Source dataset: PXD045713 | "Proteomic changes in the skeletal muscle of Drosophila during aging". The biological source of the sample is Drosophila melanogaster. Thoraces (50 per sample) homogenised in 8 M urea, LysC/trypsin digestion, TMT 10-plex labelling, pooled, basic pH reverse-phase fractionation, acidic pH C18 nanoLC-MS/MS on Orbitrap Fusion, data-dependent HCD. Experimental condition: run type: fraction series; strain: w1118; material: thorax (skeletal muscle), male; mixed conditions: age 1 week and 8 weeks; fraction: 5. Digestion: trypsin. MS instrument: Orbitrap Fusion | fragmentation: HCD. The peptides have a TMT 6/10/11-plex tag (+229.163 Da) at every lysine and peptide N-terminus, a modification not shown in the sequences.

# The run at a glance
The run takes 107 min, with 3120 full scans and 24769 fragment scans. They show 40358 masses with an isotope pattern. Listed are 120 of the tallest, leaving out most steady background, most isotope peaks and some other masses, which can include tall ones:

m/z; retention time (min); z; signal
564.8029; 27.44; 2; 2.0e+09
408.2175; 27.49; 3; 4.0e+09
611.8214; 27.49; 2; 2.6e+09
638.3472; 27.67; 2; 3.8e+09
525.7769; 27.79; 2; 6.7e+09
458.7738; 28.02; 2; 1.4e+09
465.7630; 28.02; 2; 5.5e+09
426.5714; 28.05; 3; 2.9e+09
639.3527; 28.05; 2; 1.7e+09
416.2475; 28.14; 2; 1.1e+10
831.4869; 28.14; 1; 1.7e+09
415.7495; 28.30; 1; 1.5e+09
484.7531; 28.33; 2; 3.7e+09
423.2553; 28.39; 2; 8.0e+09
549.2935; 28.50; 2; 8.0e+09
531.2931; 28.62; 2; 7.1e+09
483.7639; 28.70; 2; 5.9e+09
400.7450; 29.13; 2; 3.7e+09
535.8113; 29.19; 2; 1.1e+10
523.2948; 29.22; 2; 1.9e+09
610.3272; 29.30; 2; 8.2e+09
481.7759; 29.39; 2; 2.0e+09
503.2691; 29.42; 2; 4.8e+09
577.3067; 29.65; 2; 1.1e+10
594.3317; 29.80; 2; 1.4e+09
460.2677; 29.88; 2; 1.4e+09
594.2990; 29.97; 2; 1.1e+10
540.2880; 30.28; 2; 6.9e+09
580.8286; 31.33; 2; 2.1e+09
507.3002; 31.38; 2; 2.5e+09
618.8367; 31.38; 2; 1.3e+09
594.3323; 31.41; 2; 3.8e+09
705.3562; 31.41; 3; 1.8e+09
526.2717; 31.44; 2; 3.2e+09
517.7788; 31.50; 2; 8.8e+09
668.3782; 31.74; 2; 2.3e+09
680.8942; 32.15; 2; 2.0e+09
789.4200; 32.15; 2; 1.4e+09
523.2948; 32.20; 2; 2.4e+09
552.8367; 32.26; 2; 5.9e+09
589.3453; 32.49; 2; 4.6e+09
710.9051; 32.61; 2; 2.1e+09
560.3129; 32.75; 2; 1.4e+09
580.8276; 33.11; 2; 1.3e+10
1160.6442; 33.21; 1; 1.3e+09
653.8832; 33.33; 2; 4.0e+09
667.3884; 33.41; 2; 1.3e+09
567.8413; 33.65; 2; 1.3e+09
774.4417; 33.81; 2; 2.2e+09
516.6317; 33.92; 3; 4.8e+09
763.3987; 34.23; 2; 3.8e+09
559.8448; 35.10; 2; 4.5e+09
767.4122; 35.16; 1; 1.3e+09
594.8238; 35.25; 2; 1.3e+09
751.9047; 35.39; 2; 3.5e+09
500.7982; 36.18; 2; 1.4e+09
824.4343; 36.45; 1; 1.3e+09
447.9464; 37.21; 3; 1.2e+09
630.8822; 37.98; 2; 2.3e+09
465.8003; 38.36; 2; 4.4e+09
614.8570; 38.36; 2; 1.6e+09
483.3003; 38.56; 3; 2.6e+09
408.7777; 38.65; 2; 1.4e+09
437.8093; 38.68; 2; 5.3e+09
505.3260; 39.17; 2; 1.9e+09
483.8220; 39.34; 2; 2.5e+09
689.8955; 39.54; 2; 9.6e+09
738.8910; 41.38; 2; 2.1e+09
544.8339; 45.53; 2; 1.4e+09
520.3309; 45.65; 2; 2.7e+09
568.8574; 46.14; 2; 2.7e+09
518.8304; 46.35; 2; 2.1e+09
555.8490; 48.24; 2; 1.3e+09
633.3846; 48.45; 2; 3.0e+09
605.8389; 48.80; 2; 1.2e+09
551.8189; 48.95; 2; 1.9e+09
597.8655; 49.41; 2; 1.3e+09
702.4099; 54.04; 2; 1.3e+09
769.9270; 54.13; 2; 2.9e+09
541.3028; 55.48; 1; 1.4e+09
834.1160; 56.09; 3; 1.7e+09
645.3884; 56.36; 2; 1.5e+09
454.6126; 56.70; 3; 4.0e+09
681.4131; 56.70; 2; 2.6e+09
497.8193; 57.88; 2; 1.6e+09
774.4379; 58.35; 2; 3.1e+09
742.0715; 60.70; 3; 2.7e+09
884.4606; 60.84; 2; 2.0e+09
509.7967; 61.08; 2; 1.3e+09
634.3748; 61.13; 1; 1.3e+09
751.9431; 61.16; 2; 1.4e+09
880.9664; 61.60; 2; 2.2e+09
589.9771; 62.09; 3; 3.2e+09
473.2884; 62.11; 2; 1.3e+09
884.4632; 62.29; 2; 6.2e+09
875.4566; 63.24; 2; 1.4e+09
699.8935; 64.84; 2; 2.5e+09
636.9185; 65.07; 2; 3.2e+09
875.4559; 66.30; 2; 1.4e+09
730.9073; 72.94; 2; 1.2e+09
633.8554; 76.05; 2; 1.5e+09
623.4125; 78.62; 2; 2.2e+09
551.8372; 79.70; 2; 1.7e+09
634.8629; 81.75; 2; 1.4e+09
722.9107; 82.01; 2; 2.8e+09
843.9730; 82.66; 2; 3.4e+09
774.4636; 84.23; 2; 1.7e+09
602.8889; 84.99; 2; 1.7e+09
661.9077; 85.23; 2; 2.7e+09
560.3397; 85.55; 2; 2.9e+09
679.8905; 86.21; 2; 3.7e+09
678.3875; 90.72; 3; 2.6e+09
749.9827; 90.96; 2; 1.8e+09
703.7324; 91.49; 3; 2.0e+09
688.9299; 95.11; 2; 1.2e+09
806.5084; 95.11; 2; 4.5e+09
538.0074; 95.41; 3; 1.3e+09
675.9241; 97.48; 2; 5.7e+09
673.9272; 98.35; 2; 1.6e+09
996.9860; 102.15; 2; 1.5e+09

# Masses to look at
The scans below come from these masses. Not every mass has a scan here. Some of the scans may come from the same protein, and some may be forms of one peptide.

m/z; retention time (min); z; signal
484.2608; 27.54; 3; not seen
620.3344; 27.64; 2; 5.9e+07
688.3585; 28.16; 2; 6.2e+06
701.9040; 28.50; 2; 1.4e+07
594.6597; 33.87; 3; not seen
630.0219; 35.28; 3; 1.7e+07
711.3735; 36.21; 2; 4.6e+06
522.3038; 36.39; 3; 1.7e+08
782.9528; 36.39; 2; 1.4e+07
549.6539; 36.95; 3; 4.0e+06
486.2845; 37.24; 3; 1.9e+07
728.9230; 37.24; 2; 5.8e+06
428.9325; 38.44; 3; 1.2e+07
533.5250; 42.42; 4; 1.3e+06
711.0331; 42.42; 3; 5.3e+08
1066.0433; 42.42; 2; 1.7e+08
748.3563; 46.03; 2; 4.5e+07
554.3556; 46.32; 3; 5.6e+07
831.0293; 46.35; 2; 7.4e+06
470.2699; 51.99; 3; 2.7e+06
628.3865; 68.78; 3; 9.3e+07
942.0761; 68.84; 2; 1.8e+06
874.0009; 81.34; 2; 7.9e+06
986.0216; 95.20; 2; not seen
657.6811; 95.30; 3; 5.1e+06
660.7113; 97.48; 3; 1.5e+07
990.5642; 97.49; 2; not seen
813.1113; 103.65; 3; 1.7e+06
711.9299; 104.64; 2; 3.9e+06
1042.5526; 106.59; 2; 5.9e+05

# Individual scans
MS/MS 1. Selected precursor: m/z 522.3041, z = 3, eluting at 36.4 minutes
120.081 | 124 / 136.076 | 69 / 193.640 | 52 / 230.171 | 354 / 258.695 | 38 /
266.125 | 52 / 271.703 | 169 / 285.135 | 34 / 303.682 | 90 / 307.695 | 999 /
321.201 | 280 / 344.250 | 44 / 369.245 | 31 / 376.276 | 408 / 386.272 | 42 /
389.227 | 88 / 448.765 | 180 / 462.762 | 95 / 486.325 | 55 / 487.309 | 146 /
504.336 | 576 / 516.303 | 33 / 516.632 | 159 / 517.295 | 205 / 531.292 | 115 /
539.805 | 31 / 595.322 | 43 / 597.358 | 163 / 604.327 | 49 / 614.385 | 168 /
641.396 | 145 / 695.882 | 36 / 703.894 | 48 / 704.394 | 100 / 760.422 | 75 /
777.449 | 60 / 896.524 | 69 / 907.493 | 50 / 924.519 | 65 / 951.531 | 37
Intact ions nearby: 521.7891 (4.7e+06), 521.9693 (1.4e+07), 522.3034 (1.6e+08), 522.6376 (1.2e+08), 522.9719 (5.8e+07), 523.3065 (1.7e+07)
Peak labels: imm(F) = 120.08, imm(Y) = 136.08, b(1)^2 = 193.64, whole tag = 230.17, internal-HQ = 266.13, internal-FH = 285.14, b(3)^2 = 307.70, y(3)^2 = 321.20, y(1) = 376.28, b(1) = 386.27, b(4)^2 = 389.23, b(5)^2 = 462.76, y(2)-H2O = 486.33, y(2)-NH3 = 487.31, y(2) = 504.34, precursor-H2O^3 = 516.30, precursor-NH3^3 = 516.63, b(6)^2 = 531.29, b(7)^2 = 595.32, b(3)-NH3 = 597.36, b(3) = 614.39, y(3) = 641.40, b(4)-NH3 = 760.42, b(4) = 777.45, a(5) = 896.52, b(5)-NH3 = 907.49, b(5) = 924.52, y(5) = 951.53
Proposed peptide: RLDYFHQK
Match confidence: 99%
Source protein: PDZ and LIM domain protein Zasp (Zasp52, A1ZA47)

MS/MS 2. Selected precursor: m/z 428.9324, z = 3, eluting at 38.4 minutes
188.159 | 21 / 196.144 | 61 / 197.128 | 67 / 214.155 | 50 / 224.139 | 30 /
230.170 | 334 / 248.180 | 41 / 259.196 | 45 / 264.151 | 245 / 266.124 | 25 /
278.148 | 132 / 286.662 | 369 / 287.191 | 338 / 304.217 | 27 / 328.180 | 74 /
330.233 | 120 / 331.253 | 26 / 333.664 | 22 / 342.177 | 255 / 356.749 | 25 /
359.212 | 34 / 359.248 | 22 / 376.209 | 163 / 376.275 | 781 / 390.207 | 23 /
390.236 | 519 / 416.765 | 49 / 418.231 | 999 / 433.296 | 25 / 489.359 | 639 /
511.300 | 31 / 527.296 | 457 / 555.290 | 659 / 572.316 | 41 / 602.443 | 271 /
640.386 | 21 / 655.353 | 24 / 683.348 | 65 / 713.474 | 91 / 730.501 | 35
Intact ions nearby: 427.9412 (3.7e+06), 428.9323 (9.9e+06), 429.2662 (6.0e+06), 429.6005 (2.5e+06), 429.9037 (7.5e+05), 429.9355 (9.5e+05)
Peak labels: whole tag = 230.17, a(1) = 259.20, internal-HQ = 266.12, b(3)^2 = 278.15, b(1) = 287.19, b(4)-NH3^2 = 333.66, b(4)^2 = 342.18, y(1)-NH3 = 359.25, y(1) = 376.28, b(5)-NH3^2 = 390.21, a(2) = 390.24, b(2) = 418.23, y(2) = 489.36, a(3) = 527.30, b(3) = 555.29, y(3) = 602.44, a(4) = 655.35, b(4) = 683.35, y(4)-NH3 = 713.47, y(4) = 730.50
Proposed peptide: GMHQLIK
Match confidence: 99%
Source protein: non-specific serine/threonine protein kinase (Nak, Q9U485)

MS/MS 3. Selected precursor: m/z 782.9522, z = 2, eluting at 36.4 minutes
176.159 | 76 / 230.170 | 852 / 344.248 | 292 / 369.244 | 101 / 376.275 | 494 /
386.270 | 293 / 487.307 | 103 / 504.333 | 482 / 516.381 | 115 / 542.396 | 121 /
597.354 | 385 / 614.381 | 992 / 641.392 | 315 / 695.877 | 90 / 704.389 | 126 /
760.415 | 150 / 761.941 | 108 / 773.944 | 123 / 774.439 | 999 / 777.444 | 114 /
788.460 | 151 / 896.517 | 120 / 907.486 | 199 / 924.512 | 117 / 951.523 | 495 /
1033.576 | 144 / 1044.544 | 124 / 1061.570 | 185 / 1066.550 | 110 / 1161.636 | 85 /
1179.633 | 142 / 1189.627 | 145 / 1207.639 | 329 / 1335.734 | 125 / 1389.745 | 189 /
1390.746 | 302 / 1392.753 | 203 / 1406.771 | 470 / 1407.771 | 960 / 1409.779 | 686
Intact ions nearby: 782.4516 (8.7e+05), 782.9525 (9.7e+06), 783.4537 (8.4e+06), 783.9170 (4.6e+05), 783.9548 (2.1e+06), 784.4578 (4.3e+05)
Same neutral mass as scan 1, at another charge and at about the same time. Shared peaks include that scan's b(1), b(3), b(4), b(5), y(1), y(2), y(3) and y(5).
Peak labels: whole tag = 230.17, y(1) = 376.28, b(1) = 386.27, y(2)-NH3 = 487.31, y(2) = 504.33, b(3)-NH3 = 597.35, b(3) = 614.38, y(3) = 641.39, b(4)-NH3 = 760.42, precursor-H2O^2 = 773.94, precursor-NH3^2 = 774.44, b(4) = 777.44, y(4) = 788.46, a(5) = 896.52, b(5)-NH3 = 907.49, b(5) = 924.51, y(5) = 951.52, a(6) = 1033.58, b(6)-NH3 = 1044.54, b(6) = 1061.57, y(6) = 1066.55, a(7) = 1161.64, y(7) = 1179.63, b(7) = 1189.63
Proposed peptide: RLDYFHQK
Match confidence: 99%
Source protein: PDZ and LIM domain protein Zasp (Zasp52, A1ZA47)

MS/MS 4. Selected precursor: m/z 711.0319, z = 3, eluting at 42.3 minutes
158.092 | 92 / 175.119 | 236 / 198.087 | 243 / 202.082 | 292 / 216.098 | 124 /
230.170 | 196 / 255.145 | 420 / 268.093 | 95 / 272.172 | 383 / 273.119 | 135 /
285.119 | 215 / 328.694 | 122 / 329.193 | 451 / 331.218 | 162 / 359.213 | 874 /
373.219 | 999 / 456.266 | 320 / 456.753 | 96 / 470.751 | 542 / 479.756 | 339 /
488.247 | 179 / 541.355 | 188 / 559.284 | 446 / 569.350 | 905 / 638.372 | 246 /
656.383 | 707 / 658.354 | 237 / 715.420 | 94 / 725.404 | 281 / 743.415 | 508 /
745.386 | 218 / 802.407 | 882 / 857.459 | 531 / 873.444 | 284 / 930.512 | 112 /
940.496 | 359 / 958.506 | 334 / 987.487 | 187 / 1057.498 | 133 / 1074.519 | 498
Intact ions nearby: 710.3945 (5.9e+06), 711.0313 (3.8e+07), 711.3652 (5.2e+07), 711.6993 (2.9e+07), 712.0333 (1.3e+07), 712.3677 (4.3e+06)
Peak labels: y(1)-NH3 = 158.09, y(1) = 175.12, internal-NT-H2O = 198.09, internal-SN = 202.08, internal-NT = 216.10, whole tag = 230.17, y(2)-NH3 = 255.15, y(2) = 272.17, internal-SNA = 273.12, a(1) = 331.22, b(1) = 359.21, y(3) = 373.22, b(2) = 456.27, y(4) = 488.25, a(3) = 541.36, y(5) = 559.28, b(3) = 569.35, b(4)-H2O = 638.37, b(4) = 656.38, y(6) = 658.35, a(5) = 715.42, b(5)-H2O = 725.40, b(5) = 743.42, y(7) = 745.39, y(8) = 802.41, b(6) = 857.46, y(9) = 873.44, a(7) = 930.51, b(7)-H2O = 940.50, b(7) = 958.51, y(10) = 987.49, y(11)-NH3 = 1057.50, y(11) = 1074.52
Proposed peptide: EPLSSNTVSNAGSVADTPR
Match confidence: 99%
Source protein: PDZ and LIM domain protein Zasp (Zasp52, A1ZA47)

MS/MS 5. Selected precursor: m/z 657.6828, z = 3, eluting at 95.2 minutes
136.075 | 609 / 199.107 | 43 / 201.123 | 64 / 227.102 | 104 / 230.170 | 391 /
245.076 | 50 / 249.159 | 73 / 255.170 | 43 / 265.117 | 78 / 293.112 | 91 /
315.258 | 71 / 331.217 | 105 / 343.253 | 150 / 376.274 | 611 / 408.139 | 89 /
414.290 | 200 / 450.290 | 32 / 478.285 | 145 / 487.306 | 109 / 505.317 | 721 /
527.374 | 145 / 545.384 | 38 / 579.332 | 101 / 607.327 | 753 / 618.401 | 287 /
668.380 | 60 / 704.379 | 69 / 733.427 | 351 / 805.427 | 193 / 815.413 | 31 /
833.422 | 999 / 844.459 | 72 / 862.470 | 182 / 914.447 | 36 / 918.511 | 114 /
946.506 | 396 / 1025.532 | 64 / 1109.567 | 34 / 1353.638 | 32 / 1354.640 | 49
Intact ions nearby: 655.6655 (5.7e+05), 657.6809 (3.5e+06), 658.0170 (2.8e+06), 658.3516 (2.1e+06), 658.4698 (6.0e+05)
Peak labels: imm(Y) = 136.08, internal-EP-CO = 199.11, internal-EP = 227.10, whole tag = 230.17, internal-ED = 245.08, internal-YE-CO = 265.12, internal-YE = 293.11, b(1) = 331.22, y(1) = 376.27, internal-YED = 408.14, a(2) = 450.29, b(2) = 478.29, y(2)-H2O = 487.31, y(2) = 505.32, a(3) = 579.33, b(3) = 607.33, y(3) = 618.40, b(4) = 704.38, y(4) = 733.43, a(5) = 805.43, b(5)-H2O = 815.41, b(5) = 833.42, y(5)-H2O = 844.46, y(5) = 862.47, a(6) = 918.51, b(6) = 946.51, y(6) = 1025.53, b(7) = 1109.57, b(9) = 1353.64, b(9) iso1 = 1354.64
Proposed peptide: TFEPELYEDLEK
Match confidence: 99%
Source protein: Sideroflexin-2 (Sfxn2, Q9VVW3)

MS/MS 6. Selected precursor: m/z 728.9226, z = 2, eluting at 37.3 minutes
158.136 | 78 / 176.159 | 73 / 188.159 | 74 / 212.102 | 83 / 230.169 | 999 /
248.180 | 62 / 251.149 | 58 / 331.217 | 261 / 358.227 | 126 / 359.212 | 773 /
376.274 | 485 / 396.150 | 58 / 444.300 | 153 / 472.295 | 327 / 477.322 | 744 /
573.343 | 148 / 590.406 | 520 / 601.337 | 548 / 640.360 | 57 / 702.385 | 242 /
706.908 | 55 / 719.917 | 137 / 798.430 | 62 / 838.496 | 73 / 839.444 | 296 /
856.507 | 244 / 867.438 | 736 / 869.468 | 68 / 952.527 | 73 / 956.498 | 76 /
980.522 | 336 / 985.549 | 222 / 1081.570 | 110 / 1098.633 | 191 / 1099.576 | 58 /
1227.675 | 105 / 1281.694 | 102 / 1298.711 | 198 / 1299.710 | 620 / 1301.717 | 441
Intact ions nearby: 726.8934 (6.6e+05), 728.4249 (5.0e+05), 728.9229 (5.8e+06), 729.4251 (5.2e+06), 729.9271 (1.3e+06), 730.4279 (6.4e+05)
Peak labels: whole tag = 230.17, internal-HL = 251.15, a(1) = 331.22, b(1) = 359.21, y(1) = 376.27, internal-EEH = 396.15, a(2) = 444.30, b(2) = 472.30, y(2) = 477.32, a(3) = 573.34, y(3) = 590.41, b(3) = 601.34, precursor-H2O^2 = 719.92, y(5)-H2O = 838.50, a(5) = 839.44, y(5) = 856.51, b(5) = 867.44, a(6) = 952.53, b(6) = 980.52, y(6) = 985.55, b(7) = 1081.57, y(7) = 1098.63
Proposed peptide: EIEEHLTK
Match confidence: 99%
Source protein: Proteasome subunit alpha type-6 (Prosalpha1, Q9XZJ4)

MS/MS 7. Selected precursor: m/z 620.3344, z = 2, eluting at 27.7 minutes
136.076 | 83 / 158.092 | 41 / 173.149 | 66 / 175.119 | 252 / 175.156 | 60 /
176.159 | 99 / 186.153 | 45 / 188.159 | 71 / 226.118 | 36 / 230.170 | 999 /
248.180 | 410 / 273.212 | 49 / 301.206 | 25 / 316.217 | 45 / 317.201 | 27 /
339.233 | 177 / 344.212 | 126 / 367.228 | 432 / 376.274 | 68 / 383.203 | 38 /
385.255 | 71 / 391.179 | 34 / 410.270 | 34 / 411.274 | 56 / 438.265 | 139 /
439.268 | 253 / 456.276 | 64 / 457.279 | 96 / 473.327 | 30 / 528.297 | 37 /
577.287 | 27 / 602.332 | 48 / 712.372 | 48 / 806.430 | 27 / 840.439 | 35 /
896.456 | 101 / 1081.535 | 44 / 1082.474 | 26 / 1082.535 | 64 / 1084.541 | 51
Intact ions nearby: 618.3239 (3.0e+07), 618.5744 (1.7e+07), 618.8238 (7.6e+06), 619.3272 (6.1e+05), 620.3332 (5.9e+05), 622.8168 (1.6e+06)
Peak labels: y(1)-NH3 = 158.09, y(1) = 175.12, whole tag = 230.17, a(1) = 316.22, b(1) = 344.21, y(3)-NH3 = 383.20, b(3) = 528.30, y(7) = 712.37, b(7) = 840.44, y(9) = 896.46
Proposed peptide: NPSPAGSPQR
Match confidence: 90%
Source protein: Proline dehydrogenase 1, mitochondrial (slgA, Q04499)

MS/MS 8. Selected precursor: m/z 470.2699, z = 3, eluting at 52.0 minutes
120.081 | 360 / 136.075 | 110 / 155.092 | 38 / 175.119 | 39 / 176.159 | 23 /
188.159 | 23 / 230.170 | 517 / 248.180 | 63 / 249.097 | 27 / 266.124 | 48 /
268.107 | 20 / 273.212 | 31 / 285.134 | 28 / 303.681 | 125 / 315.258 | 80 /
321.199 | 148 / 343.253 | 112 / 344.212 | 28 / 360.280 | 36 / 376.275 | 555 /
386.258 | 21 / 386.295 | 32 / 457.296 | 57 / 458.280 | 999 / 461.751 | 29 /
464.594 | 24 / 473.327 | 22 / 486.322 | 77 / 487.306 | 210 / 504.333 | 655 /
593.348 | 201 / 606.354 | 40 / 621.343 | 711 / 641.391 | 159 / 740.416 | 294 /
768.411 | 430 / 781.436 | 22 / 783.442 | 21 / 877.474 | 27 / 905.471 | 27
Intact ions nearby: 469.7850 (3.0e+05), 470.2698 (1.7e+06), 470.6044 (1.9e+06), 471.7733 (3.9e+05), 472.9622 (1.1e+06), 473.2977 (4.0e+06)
Against scan 3, this peptide measures about 156.10 Da lighter. The peaks in common include scan 3's y(1), y(2) and y(3). Moved by the same mass: scan 3's b(3) to 458.28 (b(2) here), b(4) to 621.34 (b(3) here), b(5) to 768.41 (b(4) here), b(6) to 905.47 (b(5) here).
Peak labels: imm(F) = 120.08, imm(Y) = 136.08, whole tag = 230.17, internal-HQ = 266.12, internal-FH = 285.13, a(1) = 315.26, y(3)^2 = 321.20, b(1) = 343.25, y(1) = 376.28, b(2) = 458.28, precursor-NH3^3 = 464.59, y(2)-H2O = 486.32, y(2)-NH3 = 487.31, y(2) = 504.33, a(3) = 593.35, b(3) = 621.34, y(3) = 641.39, a(4) = 740.42, b(4) = 768.41, a(5) = 877.47, b(5) = 905.47
Proposed peptide: LDYFHQK
Match confidence: 99%
Source protein: PDZ and LIM domain protein Zasp (Zasp52, A1ZA47)

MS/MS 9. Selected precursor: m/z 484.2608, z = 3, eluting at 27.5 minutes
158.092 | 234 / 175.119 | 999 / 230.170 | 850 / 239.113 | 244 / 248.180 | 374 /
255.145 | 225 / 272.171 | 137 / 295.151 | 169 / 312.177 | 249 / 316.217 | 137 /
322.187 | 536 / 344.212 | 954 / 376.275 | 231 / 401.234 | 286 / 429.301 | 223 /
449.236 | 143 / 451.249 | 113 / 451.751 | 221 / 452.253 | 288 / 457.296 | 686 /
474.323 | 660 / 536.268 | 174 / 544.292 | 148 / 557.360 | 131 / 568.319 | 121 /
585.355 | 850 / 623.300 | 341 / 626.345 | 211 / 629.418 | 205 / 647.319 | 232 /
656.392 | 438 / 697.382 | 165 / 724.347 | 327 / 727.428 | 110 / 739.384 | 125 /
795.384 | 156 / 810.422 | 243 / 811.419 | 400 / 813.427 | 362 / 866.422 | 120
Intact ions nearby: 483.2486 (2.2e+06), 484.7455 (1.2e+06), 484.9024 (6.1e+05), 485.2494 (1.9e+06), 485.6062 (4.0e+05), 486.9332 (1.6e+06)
Peak labels: y(1)-NH3 = 158.09, y(1) = 175.12, whole tag = 230.17, y(2)-NH3 = 295.15, y(2) = 312.18, a(1) = 316.22, b(1) = 344.21, a(2) = 429.30, y(3) = 449.24, b(2) = 457.30, y(4) = 536.27, a(3) = 557.36, b(3) = 585.36, y(5) = 623.30, b(4) = 656.39, y(6) = 724.35, b(5) = 727.43, y(7) = 795.38, y(8) = 866.42
Proposed peptide: NLQAATSSHHR
Match confidence: 99%
Source protein: Very long-chain specific acyl-CoA dehydrogenase, mitochondrial (CG7461-RB, C9QPI7)

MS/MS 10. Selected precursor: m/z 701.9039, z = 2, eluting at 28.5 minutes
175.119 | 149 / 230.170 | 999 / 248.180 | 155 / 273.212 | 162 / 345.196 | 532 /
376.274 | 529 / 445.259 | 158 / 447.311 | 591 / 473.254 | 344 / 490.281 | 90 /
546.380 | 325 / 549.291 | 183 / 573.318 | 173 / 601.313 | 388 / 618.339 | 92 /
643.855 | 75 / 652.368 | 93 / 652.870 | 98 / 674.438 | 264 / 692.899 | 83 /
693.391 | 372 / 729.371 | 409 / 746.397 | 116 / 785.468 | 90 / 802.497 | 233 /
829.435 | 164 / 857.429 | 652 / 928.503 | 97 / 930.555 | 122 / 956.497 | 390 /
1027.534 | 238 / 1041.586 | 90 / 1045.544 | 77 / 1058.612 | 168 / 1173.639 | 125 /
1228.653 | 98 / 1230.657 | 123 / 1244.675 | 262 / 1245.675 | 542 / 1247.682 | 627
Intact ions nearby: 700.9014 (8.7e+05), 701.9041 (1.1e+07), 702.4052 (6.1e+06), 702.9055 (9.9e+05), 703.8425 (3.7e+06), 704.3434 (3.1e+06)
Peak labels: whole tag = 230.17, b(1) = 345.20, y(1) = 376.27, a(2) = 445.26, y(2) = 447.31, b(2) = 473.25, y(3) = 546.38, a(3) = 573.32, b(3) = 601.31, y(4) = 674.44, precursor-H2O^2 = 692.90, precursor-NH3^2 = 693.39, b(4) = 729.37, y(5)-NH3 = 785.47, y(5) = 802.50, a(5) = 829.44, b(5) = 857.43, a(6) = 928.50, y(6) = 930.56, b(6) = 956.50, b(7) = 1027.53, y(7)-NH3 = 1041.59, y(7) = 1058.61
Proposed peptide: DQQQQVAK
Match confidence: 99%
Source protein: Lipid droplet defective, isoform E (ldd, X2JG15)

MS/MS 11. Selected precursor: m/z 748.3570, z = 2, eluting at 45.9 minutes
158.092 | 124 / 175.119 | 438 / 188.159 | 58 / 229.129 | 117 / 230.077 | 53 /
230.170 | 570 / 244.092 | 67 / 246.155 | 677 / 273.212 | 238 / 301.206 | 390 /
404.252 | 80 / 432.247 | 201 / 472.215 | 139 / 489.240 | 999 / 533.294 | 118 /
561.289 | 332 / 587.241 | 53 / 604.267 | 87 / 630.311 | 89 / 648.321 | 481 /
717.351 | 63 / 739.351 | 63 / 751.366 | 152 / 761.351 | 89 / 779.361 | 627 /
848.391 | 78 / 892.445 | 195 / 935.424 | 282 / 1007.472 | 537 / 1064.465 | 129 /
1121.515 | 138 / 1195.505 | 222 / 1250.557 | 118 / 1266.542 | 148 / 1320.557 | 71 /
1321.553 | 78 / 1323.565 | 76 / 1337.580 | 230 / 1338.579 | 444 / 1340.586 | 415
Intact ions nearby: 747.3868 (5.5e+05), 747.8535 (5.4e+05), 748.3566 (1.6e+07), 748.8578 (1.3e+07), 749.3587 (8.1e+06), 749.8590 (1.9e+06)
Peak labels: y(1)-NH3 = 158.09, y(1) = 175.12, y(2)-NH3 = 229.13, internal-DN = 230.08, whole tag = 230.17, internal-NE = 244.09, y(2) = 246.16, a(1) = 273.21, b(1) = 301.21, a(2) = 404.25, b(2) = 432.25, y(4)-NH3 = 472.22, y(4) = 489.24, a(3) = 533.29, b(3) = 561.29, y(5)-NH3 = 587.24, y(5) = 604.27, b(4)-H2O = 630.31, b(4) = 648.32, y(6) = 717.35, precursor-H2O^2 = 739.35, a(5) = 751.37, b(5)-H2O = 761.35, b(5) = 779.36, y(7) = 848.39, b(6) = 892.45, y(8) = 935.42, b(7) = 1007.47, y(9) = 1064.47, b(8) = 1121.52, y(10) = 1195.51, b(9) = 1250.56
Proposed peptide: AMESMIDNEAR
Match confidence: 99%
Source protein: EG:100G10.7 protein (Spg7, O76867)

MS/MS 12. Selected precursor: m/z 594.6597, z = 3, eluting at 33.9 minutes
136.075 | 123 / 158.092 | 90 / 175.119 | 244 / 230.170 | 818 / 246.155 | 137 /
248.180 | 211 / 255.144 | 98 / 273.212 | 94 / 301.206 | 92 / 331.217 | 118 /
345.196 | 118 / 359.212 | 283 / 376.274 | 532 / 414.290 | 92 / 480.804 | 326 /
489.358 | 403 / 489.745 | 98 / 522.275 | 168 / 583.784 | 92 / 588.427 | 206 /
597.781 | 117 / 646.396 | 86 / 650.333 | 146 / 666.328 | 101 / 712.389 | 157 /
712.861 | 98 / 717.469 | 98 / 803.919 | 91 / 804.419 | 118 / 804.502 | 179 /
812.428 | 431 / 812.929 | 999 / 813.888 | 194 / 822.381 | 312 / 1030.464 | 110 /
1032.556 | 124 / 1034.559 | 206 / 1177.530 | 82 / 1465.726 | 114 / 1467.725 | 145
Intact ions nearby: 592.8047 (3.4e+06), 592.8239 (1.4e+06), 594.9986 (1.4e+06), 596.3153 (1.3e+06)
Peak labels: imm(Y) = 136.08, whole tag = 230.17, a(1) = 331.22, b(1) = 359.21, y(1) = 376.27, y(6)^2 = 480.80, y(2) = 489.36, b(6)^2 = 489.75, b(2) = 522.28, y(3) = 588.43, b(8)^2 = 597.78, b(3) = 650.33, y(10)^2 = 712.39, y(4) = 717.47, y(5) = 804.50, b(5) = 822.38, b(8)-NH3 = 1177.53
Proposed peptide: EYQGDRSEVLK
Match confidence: 90%
Source protein: PDZ and LIM domain protein Zasp (Zasp52, A1ZA47)

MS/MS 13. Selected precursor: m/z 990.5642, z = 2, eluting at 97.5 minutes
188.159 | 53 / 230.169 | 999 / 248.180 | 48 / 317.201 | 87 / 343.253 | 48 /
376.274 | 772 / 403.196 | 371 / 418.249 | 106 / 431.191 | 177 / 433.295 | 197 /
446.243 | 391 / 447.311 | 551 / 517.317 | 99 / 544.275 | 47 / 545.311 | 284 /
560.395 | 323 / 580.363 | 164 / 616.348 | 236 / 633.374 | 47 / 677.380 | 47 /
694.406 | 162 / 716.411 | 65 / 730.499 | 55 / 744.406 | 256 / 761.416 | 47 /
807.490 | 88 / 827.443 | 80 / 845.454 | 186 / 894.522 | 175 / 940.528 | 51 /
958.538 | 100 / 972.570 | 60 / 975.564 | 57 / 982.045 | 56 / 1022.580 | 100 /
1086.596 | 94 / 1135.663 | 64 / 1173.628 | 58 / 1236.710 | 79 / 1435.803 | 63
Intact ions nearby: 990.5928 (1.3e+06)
Peak labels: whole tag = 230.17, b(1) = 317.20, y(1) = 376.27, a(2) = 418.25, y(2) = 433.30, b(2) = 446.24, a(3) = 517.32, b(3) = 545.31, y(3) = 580.36, b(4) = 616.35, y(4)-NH3 = 677.38, y(4) = 694.41, a(5) = 716.41, b(5) = 744.41, y(5) = 807.49, b(6)-H2O = 827.44, b(6) = 845.45, y(6) = 894.52, b(7)-H2O = 940.53, b(7) = 958.54, precursor-NH3^2 = 982.05, y(7) = 1022.58, b(8) = 1086.60, y(8) = 1135.66, b(9) = 1173.63, y(9) = 1236.71, y(11) = 1435.80
Proposed peptide: SEVAQTLQSLNFGK
Match confidence: 99%
Source protein: Lipid droplet defective, isoform E (ldd, X2JG15)

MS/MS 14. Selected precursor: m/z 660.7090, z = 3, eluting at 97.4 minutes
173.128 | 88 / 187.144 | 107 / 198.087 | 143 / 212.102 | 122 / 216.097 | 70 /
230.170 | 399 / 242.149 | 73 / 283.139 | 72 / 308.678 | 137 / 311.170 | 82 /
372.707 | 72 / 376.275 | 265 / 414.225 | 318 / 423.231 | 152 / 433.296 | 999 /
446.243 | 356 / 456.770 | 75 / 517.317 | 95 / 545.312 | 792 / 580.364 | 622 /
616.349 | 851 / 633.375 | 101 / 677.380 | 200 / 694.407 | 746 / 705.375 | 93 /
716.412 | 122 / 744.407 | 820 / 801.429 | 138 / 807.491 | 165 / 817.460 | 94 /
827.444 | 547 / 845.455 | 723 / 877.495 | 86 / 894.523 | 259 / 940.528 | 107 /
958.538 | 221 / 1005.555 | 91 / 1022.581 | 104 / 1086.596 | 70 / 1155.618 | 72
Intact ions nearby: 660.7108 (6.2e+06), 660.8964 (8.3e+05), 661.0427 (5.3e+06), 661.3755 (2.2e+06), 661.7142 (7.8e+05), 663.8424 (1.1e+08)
Same neutral mass as scan 13, in a different charge state and at about the same time. The peaks in common include scan 13's b(8), y(1), y(2), y(3), y(4), y(5), y(6) and y(7).
Peak labels: internal-QS-H2O = 198.09, internal-QS = 216.10, whole tag = 230.17, internal-LQ = 242.15, y(1) = 376.28, y(2) = 433.30, b(2) = 446.24, a(3) = 517.32, b(3) = 545.31, y(3) = 580.36, b(4) = 616.35, y(4)-NH3 = 677.38, y(4) = 694.41, a(5) = 716.41, b(5) = 744.41, y(5) = 807.49, a(6) = 817.46, b(6)-H2O = 827.44, b(6) = 845.46, y(6)-NH3 = 877.50, y(6) = 894.52, b(7)-H2O = 940.53, b(7) = 958.54, y(7)-NH3 = 1005.56, y(7) = 1022.58, b(8) = 1086.60, b(9)-H2O = 1155.62
Proposed peptide: SEVAQTLQSLNFGK
Match confidence: 99%
Source protein: Lipid droplet defective, isoform E (ldd, X2JG15)

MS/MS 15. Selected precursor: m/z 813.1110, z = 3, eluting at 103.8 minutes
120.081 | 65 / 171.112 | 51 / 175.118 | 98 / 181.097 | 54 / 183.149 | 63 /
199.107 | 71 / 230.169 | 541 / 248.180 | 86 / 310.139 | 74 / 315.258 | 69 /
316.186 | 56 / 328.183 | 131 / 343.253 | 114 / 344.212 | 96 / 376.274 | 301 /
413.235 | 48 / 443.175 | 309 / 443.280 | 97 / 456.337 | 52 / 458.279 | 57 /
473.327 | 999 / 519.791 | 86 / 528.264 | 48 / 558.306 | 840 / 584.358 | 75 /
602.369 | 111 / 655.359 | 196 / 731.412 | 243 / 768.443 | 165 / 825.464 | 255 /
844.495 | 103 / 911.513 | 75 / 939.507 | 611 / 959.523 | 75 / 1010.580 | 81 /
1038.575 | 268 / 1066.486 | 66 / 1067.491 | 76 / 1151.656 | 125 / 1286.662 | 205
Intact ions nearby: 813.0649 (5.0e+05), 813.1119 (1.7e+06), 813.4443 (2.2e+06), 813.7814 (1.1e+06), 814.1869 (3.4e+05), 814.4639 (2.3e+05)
Peak labels: internal-LG = 171.11, internal-PT-H2O = 181.10, internal-PT = 199.11, whole tag = 230.17, b(1) = 344.21, y(1) = 376.27, internal-PTED = 443.18, b(2) = 443.28, y(2) = 473.33, b(3) = 558.31, y(3)-H2O = 584.36, y(3) = 602.37, b(4) = 655.36, y(4) = 731.41, b(5) = 768.44, b(6) = 825.46, y(5) = 844.50, a(7) = 911.51, b(7) = 939.51, y(6) = 959.52, a(8) = 1010.58, b(8) = 1038.58, b(9) = 1151.66, y(9) = 1286.66
Proposed peptide: NVDPLGNVIPTEDIEEPK
Match confidence: 99%
Source protein: Endoribonuclease Dcr-2 (Dcr-2, A1ZAW0)

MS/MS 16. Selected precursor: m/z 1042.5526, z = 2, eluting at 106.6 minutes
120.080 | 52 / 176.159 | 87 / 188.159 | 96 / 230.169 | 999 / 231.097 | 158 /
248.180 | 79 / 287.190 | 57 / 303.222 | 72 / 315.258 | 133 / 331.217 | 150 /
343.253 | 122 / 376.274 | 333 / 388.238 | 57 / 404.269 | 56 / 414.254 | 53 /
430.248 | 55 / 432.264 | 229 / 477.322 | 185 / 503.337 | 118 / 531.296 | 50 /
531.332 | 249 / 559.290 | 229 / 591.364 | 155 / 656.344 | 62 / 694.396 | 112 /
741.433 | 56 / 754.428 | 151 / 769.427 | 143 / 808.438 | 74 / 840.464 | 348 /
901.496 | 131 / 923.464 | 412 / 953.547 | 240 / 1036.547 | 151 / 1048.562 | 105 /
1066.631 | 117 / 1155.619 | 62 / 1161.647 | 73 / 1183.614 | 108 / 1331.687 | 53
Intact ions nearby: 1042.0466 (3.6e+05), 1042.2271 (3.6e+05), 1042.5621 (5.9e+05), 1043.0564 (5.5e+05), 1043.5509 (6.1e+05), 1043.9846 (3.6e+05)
Peak labels: imm(F) = 120.08, whole tag = 230.17, a(1) = 303.22, b(1) = 331.22, y(1) = 376.27, a(2) = 404.27, b(2)-H2O = 414.25, b(2) = 432.26, y(2) = 477.32, a(3) = 503.34, b(3) = 531.33, y(3) = 591.36, b(4) = 694.40, y(4) = 754.43, b(5) = 808.44, y(5) = 901.50, b(6) = 923.46, b(7) = 1036.55, y(6) = 1048.56, a(8) = 1155.62, y(7) = 1161.65, b(8) = 1183.61
Proposed peptide: TTVYNDLFFYNTK
Match confidence: 99%
Source protein: LD47970p (anon-WO0172774.58, Q9VTZ7)

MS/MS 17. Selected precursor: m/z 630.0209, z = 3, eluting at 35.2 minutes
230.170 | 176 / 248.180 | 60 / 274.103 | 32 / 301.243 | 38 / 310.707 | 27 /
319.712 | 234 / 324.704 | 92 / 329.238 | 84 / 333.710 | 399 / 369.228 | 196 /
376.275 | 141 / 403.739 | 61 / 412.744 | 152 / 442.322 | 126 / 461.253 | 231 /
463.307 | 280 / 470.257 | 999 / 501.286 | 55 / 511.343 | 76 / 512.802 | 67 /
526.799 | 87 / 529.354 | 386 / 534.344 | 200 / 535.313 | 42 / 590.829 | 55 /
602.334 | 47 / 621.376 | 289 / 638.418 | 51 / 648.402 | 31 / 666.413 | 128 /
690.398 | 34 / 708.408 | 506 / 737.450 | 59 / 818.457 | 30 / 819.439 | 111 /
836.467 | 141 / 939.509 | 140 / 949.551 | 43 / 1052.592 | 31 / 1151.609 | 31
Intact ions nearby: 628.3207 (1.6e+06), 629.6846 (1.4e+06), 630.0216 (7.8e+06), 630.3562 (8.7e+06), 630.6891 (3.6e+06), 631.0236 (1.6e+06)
Peak labels: whole tag = 230.17, internal-ASD = 274.10, a(1) = 301.24, b(4)-H2O^2 = 324.70, b(1) = 329.24, b(4)^2 = 333.71, b(5)^2 = 369.23, y(1) = 376.28, b(6)-H2O^2 = 403.74, b(6)^2 = 412.74, b(2) = 442.32, b(7)-H2O^2 = 461.25, y(2) = 463.31, b(7)^2 = 470.26, b(3)-H2O = 511.34, b(8)^2 = 526.80, b(3) = 529.35, y(3) = 534.34, b(9)^2 = 590.83, y(4) = 621.38, a(4) = 638.42, b(4)-H2O = 648.40, b(4) = 666.41, y(5)-H2O = 690.40, y(5) = 708.41, b(5) = 737.45, y(6)-H2O = 818.46, y(6)-NH3 = 819.44, y(6) = 836.47, b(7) = 939.51, y(7) = 949.55, b(8) = 1052.59, y(9) = 1151.61
Proposed peptide: VISHASDLQSSASK
Match confidence: 99%
Source protein: Pyruvate carboxylase (Pcb, Q0E9E2)

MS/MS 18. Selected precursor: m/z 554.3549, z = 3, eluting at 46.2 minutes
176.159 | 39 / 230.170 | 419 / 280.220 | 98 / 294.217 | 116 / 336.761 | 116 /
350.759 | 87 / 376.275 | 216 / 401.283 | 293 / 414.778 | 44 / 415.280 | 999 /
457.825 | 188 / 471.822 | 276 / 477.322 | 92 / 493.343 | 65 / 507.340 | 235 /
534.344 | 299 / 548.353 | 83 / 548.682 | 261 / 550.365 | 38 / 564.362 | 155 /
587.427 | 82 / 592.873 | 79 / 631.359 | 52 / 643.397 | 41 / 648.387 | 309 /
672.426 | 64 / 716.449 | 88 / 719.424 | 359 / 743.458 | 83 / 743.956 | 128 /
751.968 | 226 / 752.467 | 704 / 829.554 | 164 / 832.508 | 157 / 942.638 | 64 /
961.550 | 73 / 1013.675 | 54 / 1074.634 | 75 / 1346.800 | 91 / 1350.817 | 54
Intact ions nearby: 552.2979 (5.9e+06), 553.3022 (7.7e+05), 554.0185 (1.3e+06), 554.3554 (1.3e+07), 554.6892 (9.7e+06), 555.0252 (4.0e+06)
Peak labels: whole tag = 230.17, b(1)^2 = 294.22, b(2)^2 = 350.76, y(1) = 376.28, b(3)^2 = 415.28, b(4)^2 = 471.82, y(2) = 477.32, b(5)^2 = 507.34, y(3) = 534.34, precursor-H2O^3 = 548.35, precursor-NH3^3 = 548.68, b(6)^2 = 564.36, b(1) = 587.43, b(7)^2 = 592.87, y(4)-NH3 = 631.36, b(8)^2 = 643.40, y(4) = 648.39, y(5) = 719.42, b(3) = 829.55, y(6) = 832.51, b(4) = 942.64, y(7) = 961.55, b(5) = 1013.68, y(8) = 1074.63
Proposed peptide: KLEIANGTK
Match confidence: 99%
Source protein: Pyruvate carboxylase (Pcb, Q0E9E2)

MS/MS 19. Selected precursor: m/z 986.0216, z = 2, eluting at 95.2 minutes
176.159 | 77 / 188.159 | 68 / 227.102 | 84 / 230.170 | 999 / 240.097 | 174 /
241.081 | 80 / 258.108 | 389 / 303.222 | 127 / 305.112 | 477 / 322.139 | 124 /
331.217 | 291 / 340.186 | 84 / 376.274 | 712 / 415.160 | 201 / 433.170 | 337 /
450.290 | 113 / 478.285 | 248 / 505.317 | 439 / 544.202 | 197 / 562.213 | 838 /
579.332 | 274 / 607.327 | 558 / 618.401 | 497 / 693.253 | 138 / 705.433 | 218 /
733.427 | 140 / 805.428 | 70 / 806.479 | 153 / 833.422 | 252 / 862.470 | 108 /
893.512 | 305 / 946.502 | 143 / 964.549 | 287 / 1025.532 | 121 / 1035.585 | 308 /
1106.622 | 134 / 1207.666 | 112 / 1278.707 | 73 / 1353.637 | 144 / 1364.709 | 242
The same neutral mass as scan 5, in a different charge state and at about the same time. Shared peaks include scan 5's b(6), b(9), y(1), y(2), y(3), y(4), y(5) and y(6).
Peak labels: internal-EP = 227.10, whole tag = 230.17, a(1) = 303.22, b(1) = 331.22, internal-PEL = 340.19, y(1) = 376.27, a(2) = 450.29, b(2) = 478.29, y(2) = 505.32, a(3) = 579.33, b(3) = 607.33, y(3) = 618.40, y(4) = 733.43, a(5) = 805.43, b(5) = 833.42, y(5) = 862.47, b(6) = 946.50, y(6) = 1025.53, b(9) = 1353.64, y(9) = 1364.71
Proposed peptide: TFEPELYEDLEK
Match confidence: 99%
Source protein: Sideroflexin-2 (Sfxn2, Q9VVW3)

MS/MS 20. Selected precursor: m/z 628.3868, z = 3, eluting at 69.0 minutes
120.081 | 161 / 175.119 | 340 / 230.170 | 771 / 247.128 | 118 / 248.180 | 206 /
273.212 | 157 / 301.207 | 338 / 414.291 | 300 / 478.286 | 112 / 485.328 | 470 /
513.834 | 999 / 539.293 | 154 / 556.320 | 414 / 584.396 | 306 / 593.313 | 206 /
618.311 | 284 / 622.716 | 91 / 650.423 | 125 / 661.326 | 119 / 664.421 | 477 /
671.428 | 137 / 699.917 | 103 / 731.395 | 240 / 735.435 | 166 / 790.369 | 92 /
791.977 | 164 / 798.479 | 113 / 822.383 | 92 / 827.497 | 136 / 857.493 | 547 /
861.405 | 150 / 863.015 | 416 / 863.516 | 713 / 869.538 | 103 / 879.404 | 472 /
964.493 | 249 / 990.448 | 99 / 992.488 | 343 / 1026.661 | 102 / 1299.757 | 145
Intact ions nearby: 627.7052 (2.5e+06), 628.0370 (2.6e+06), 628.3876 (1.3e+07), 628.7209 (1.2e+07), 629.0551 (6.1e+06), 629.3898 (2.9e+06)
Peak labels: y(1) = 175.12, whole tag = 230.17, a(1) = 273.21, b(1) = 301.21, b(2) = 414.29, b(3) = 485.33, y(7)^2 = 513.83, y(5)-NH3 = 539.29, y(5) = 556.32, b(4) = 584.40, precursor-NH3^3 = 622.72, b(9)^2 = 664.42, b(5) = 671.43, y(11)^2 = 699.92, y(12)^2 = 735.44, y(13)^2 = 791.98, b(12)^2 = 798.48, b(7) = 857.49, y(7) = 1026.66, y(10) = 1299.76
Proposed peptide: ALAVSADLKPNGIR
Match confidence: 99%
Source protein: Pyruvate carboxylase (Pcb, Q0E9E2)

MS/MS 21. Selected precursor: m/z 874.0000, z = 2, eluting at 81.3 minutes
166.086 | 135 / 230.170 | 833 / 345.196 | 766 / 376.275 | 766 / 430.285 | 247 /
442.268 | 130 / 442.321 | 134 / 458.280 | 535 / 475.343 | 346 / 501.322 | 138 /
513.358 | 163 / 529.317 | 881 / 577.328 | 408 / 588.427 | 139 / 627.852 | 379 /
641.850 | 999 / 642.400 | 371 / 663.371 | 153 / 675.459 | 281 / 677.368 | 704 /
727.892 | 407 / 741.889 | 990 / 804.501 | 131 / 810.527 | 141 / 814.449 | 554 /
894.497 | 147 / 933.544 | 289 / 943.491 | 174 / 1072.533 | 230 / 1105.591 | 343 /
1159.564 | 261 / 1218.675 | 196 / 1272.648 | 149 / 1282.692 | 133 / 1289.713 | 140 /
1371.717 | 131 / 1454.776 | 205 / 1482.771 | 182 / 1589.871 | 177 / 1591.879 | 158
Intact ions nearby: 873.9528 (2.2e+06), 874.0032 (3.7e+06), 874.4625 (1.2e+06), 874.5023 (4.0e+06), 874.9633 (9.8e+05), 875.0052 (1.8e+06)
Peak labels: whole tag = 230.17, b(1) = 345.20, y(1) = 376.28, a(2) = 430.29, b(2) = 458.28, y(2) = 475.34, a(3) = 501.32, b(3) = 529.32, y(3) = 588.43, b(4) = 642.40, y(4) = 675.46, y(5) = 804.50, b(6) = 814.45, y(6) = 933.54, b(7) = 943.49, b(8) = 1072.53, y(8) = 1105.59, b(9) = 1159.56, y(9) = 1218.68, b(10) = 1272.65, y(10) = 1289.71, b(11) = 1371.72
Proposed peptide: DLALGDEESLVK
Match confidence: 99%
Source protein: Endoribonuclease Dcr-2 (Dcr-2, A1ZAW0)

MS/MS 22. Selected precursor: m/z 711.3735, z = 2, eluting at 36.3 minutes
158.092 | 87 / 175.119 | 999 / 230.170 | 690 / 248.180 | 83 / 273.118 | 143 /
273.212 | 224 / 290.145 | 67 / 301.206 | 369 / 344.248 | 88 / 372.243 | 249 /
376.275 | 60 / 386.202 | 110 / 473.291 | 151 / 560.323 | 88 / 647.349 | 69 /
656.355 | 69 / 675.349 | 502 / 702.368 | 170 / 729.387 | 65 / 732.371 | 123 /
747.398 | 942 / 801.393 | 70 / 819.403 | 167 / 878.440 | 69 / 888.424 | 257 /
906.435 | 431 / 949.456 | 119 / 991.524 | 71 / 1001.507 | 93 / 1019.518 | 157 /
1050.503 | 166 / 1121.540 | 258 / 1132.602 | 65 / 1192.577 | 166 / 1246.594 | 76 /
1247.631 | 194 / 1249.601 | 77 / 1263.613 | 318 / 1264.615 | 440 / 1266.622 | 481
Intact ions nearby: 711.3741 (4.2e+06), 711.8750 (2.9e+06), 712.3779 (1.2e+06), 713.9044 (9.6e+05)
Peak labels: y(1)-NH3 = 158.09, y(1) = 175.12, whole tag = 230.17, y(2)-NH3 = 273.12, a(1) = 273.21, y(2) = 290.15, b(1) = 301.21, a(2) = 344.25, b(2) = 372.24, y(3)-NH3 = 386.20, b(3) = 473.29, b(4) = 560.32, b(5) = 675.35, precursor-H2O^2 = 702.37, y(7)-H2O = 729.39, b(6) = 732.37, y(7) = 747.40, b(7)-H2O = 801.39, b(7) = 819.40, a(8) = 878.44, b(8)-H2O = 888.42, b(8) = 906.44, y(9) = 949.46, a(9) = 991.52, b(9)-H2O = 1001.51, b(9) = 1019.52, y(10) = 1050.50, y(11) = 1121.54, b(10) = 1132.60, b(11) = 1247.63
Proposed peptide: AATSDGSSILDR
Match confidence: 99%
Source protein: COP9 signalosome complex subunit 4 (CSN4, Q9V345)

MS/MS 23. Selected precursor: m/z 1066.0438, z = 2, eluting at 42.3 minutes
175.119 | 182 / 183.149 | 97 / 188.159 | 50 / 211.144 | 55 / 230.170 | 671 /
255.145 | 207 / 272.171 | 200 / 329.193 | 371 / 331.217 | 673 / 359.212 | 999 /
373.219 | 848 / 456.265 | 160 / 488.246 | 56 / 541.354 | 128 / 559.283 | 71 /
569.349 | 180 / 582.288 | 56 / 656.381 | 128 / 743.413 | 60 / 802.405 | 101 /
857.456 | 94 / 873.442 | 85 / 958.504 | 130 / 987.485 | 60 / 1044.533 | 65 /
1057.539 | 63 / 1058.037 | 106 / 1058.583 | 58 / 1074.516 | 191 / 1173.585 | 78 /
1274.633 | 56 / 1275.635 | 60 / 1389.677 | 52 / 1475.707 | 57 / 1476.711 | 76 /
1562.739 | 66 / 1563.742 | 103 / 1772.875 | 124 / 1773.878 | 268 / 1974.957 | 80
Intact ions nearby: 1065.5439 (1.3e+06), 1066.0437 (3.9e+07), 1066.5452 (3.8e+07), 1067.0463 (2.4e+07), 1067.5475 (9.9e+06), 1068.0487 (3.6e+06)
The same neutral mass as scan 4, in a different charge state and at about the same time. Shared peaks include that scan's y(2), y(3), y(4), y(5), y(8), y(9), y(10) and y(11).
Peak labels: y(1) = 175.12, internal-PL-CO = 183.15, internal-PL = 211.14, whole tag = 230.17, y(2)-NH3 = 255.15, y(2) = 272.17, a(1) = 331.22, b(1) = 359.21, y(3) = 373.22, b(2) = 456.27, y(4) = 488.25, a(3) = 541.35, y(5) = 559.28, b(3) = 569.35, b(4) = 656.38, b(5) = 743.41, y(8) = 802.41, b(6) = 857.46, y(9) = 873.44, b(7) = 958.50, y(10) = 987.49, precursor-NH3^2 = 1057.54, precursor-NH3^2 iso1 = 1058.04, y(11) = 1074.52, y(12) = 1173.59, y(13) = 1274.63, y(13) iso1 = 1275.64, y(15) = 1475.71, y(15) iso1 = 1476.71, y(16) = 1562.74, y(16) iso1 = 1563.74, y(18) = 1772.88
Proposed peptide: EPLSSNTVSNAGSVADTPR
Match confidence: 99%
Source protein: PDZ and LIM domain protein Zasp (Zasp52, A1ZA47)

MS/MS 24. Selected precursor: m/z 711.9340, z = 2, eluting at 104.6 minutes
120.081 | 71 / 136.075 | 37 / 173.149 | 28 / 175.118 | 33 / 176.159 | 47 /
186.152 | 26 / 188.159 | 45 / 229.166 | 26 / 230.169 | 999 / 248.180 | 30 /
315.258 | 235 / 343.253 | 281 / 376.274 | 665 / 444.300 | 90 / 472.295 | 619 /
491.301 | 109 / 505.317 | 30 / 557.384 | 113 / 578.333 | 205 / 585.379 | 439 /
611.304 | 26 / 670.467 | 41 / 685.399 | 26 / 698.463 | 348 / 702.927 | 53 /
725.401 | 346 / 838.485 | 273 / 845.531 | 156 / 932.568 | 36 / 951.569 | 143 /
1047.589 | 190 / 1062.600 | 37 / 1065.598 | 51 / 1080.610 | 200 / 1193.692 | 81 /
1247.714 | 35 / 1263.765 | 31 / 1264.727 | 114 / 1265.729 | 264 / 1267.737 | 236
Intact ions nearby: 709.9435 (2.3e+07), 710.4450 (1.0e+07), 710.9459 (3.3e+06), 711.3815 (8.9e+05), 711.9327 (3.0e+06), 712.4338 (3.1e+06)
Peak labels: imm(F) = 120.08, whole tag = 230.17, a(1) = 315.26, b(1) = 343.25, y(1) = 376.27, a(2) = 444.30, b(2) = 472.30, y(2) = 491.30, a(3) = 557.38, y(3) = 578.33, b(3) = 585.38, a(4) = 670.47, b(4) = 698.46, precursor-H2O^2 = 702.93, y(4) = 725.40, y(5) = 838.49, b(5) = 845.53, b(6) = 932.57, y(6) = 951.57, b(7) = 1047.59, y(7)-H2O = 1062.60, y(7) = 1080.61
Proposed peptide: IEIIFSDK
Match confidence: 99%
Source protein: Ubiquitin carboxyl-terminal hydrolase 7 (Usp7, Q9VYQ8)

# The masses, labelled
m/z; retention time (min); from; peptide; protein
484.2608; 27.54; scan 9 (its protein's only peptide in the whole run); NLQAATSSHHR; Very long-chain specific acyl-CoA dehydrogenase, mitochondrial (C9QPI7) (rests on one peptide)
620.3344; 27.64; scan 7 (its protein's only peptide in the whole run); NPSPAGSPQR; slgA (rests on one peptide)
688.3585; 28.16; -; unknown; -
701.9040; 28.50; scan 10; DQQQQVAK; ldd
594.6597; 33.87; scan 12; EYQGDRSEVLK; Zasp52
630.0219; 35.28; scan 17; VISHASDLQSSASK; Pcb
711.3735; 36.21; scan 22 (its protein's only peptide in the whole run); AATSDGSSILDR; CSN4 (rests on one peptide)
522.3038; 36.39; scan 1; RLDYFHQK; Zasp52
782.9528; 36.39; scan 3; RLDYFHQK; Zasp52
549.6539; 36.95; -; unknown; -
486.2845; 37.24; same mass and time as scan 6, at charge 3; EIEEHLTK; Prosalpha1
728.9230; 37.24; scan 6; EIEEHLTK; Prosalpha1
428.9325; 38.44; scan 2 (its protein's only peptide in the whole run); GMHQLIK; Nak (rests on one peptide)
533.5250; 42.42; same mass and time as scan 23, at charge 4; EPLSSNTVSNAGSVADTPR; Zasp52
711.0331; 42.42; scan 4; EPLSSNTVSNAGSVADTPR; Zasp52
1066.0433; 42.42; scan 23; EPLSSNTVSNAGSVADTPR; Zasp52
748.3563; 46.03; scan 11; AMESMIDNEAR; Spg7
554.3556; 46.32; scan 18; KLEIANGTK; Pcb
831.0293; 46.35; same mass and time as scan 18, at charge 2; KLEIANGTK; Pcb
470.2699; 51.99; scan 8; LDYFHQK; Zasp52
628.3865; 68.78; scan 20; ALAVSADLKPNGIR; Pcb
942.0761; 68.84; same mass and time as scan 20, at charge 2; ALAVSADLKPNGIR; Pcb
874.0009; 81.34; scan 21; DLALGDEESLVK; Dcr-2
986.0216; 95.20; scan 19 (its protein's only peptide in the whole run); TFEPELYEDLEK; Sfxn2 (rests on one peptide)
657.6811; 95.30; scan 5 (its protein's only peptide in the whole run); TFEPELYEDLEK; Sfxn2 (rests on one peptide)
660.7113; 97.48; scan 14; SEVAQTLQSLNFGK; ldd
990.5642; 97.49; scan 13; SEVAQTLQSLNFGK; ldd
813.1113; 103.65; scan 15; NVDPLGNVIPTEDIEEPK; Dcr-2
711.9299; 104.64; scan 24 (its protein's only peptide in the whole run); IEIIFSDK; Usp7 (rests on one peptide)
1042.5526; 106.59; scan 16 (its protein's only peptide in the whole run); TTVYNDLFFYNTK; LD47970p (Q9VTZ7) (rests on one peptide)

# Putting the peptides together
- Scans 1, 3, 4, 8, 12 and 23: 4 peptides of PDZ and LIM domain protein Zasp (Zasp52, A1ZA47). These scans cover residues 194-204, 1114-1132 and 1160-1167 of its 2194 residues.
- Scans 10, 13 and 14: 2 peptides of Lipid droplet defective, isoform E (ldd, X2JG15). These scans cover residues 962-975 and 1963-1970 of its 1998 residues.
- Scans 15 and 21: 2 peptides of Endoribonuclease Dcr-2 (Dcr-2, A1ZAW0). These scans cover residues 1042-1059 and 1309-1320 of its 1722 residues.
- Scans 17, 18 and 20: 3 peptides of Pyruvate carboxylase (Pcb, Q0E9E2). These scans cover residues 431-444, 1080-1093 and 1178-1186 of its 1197 residues.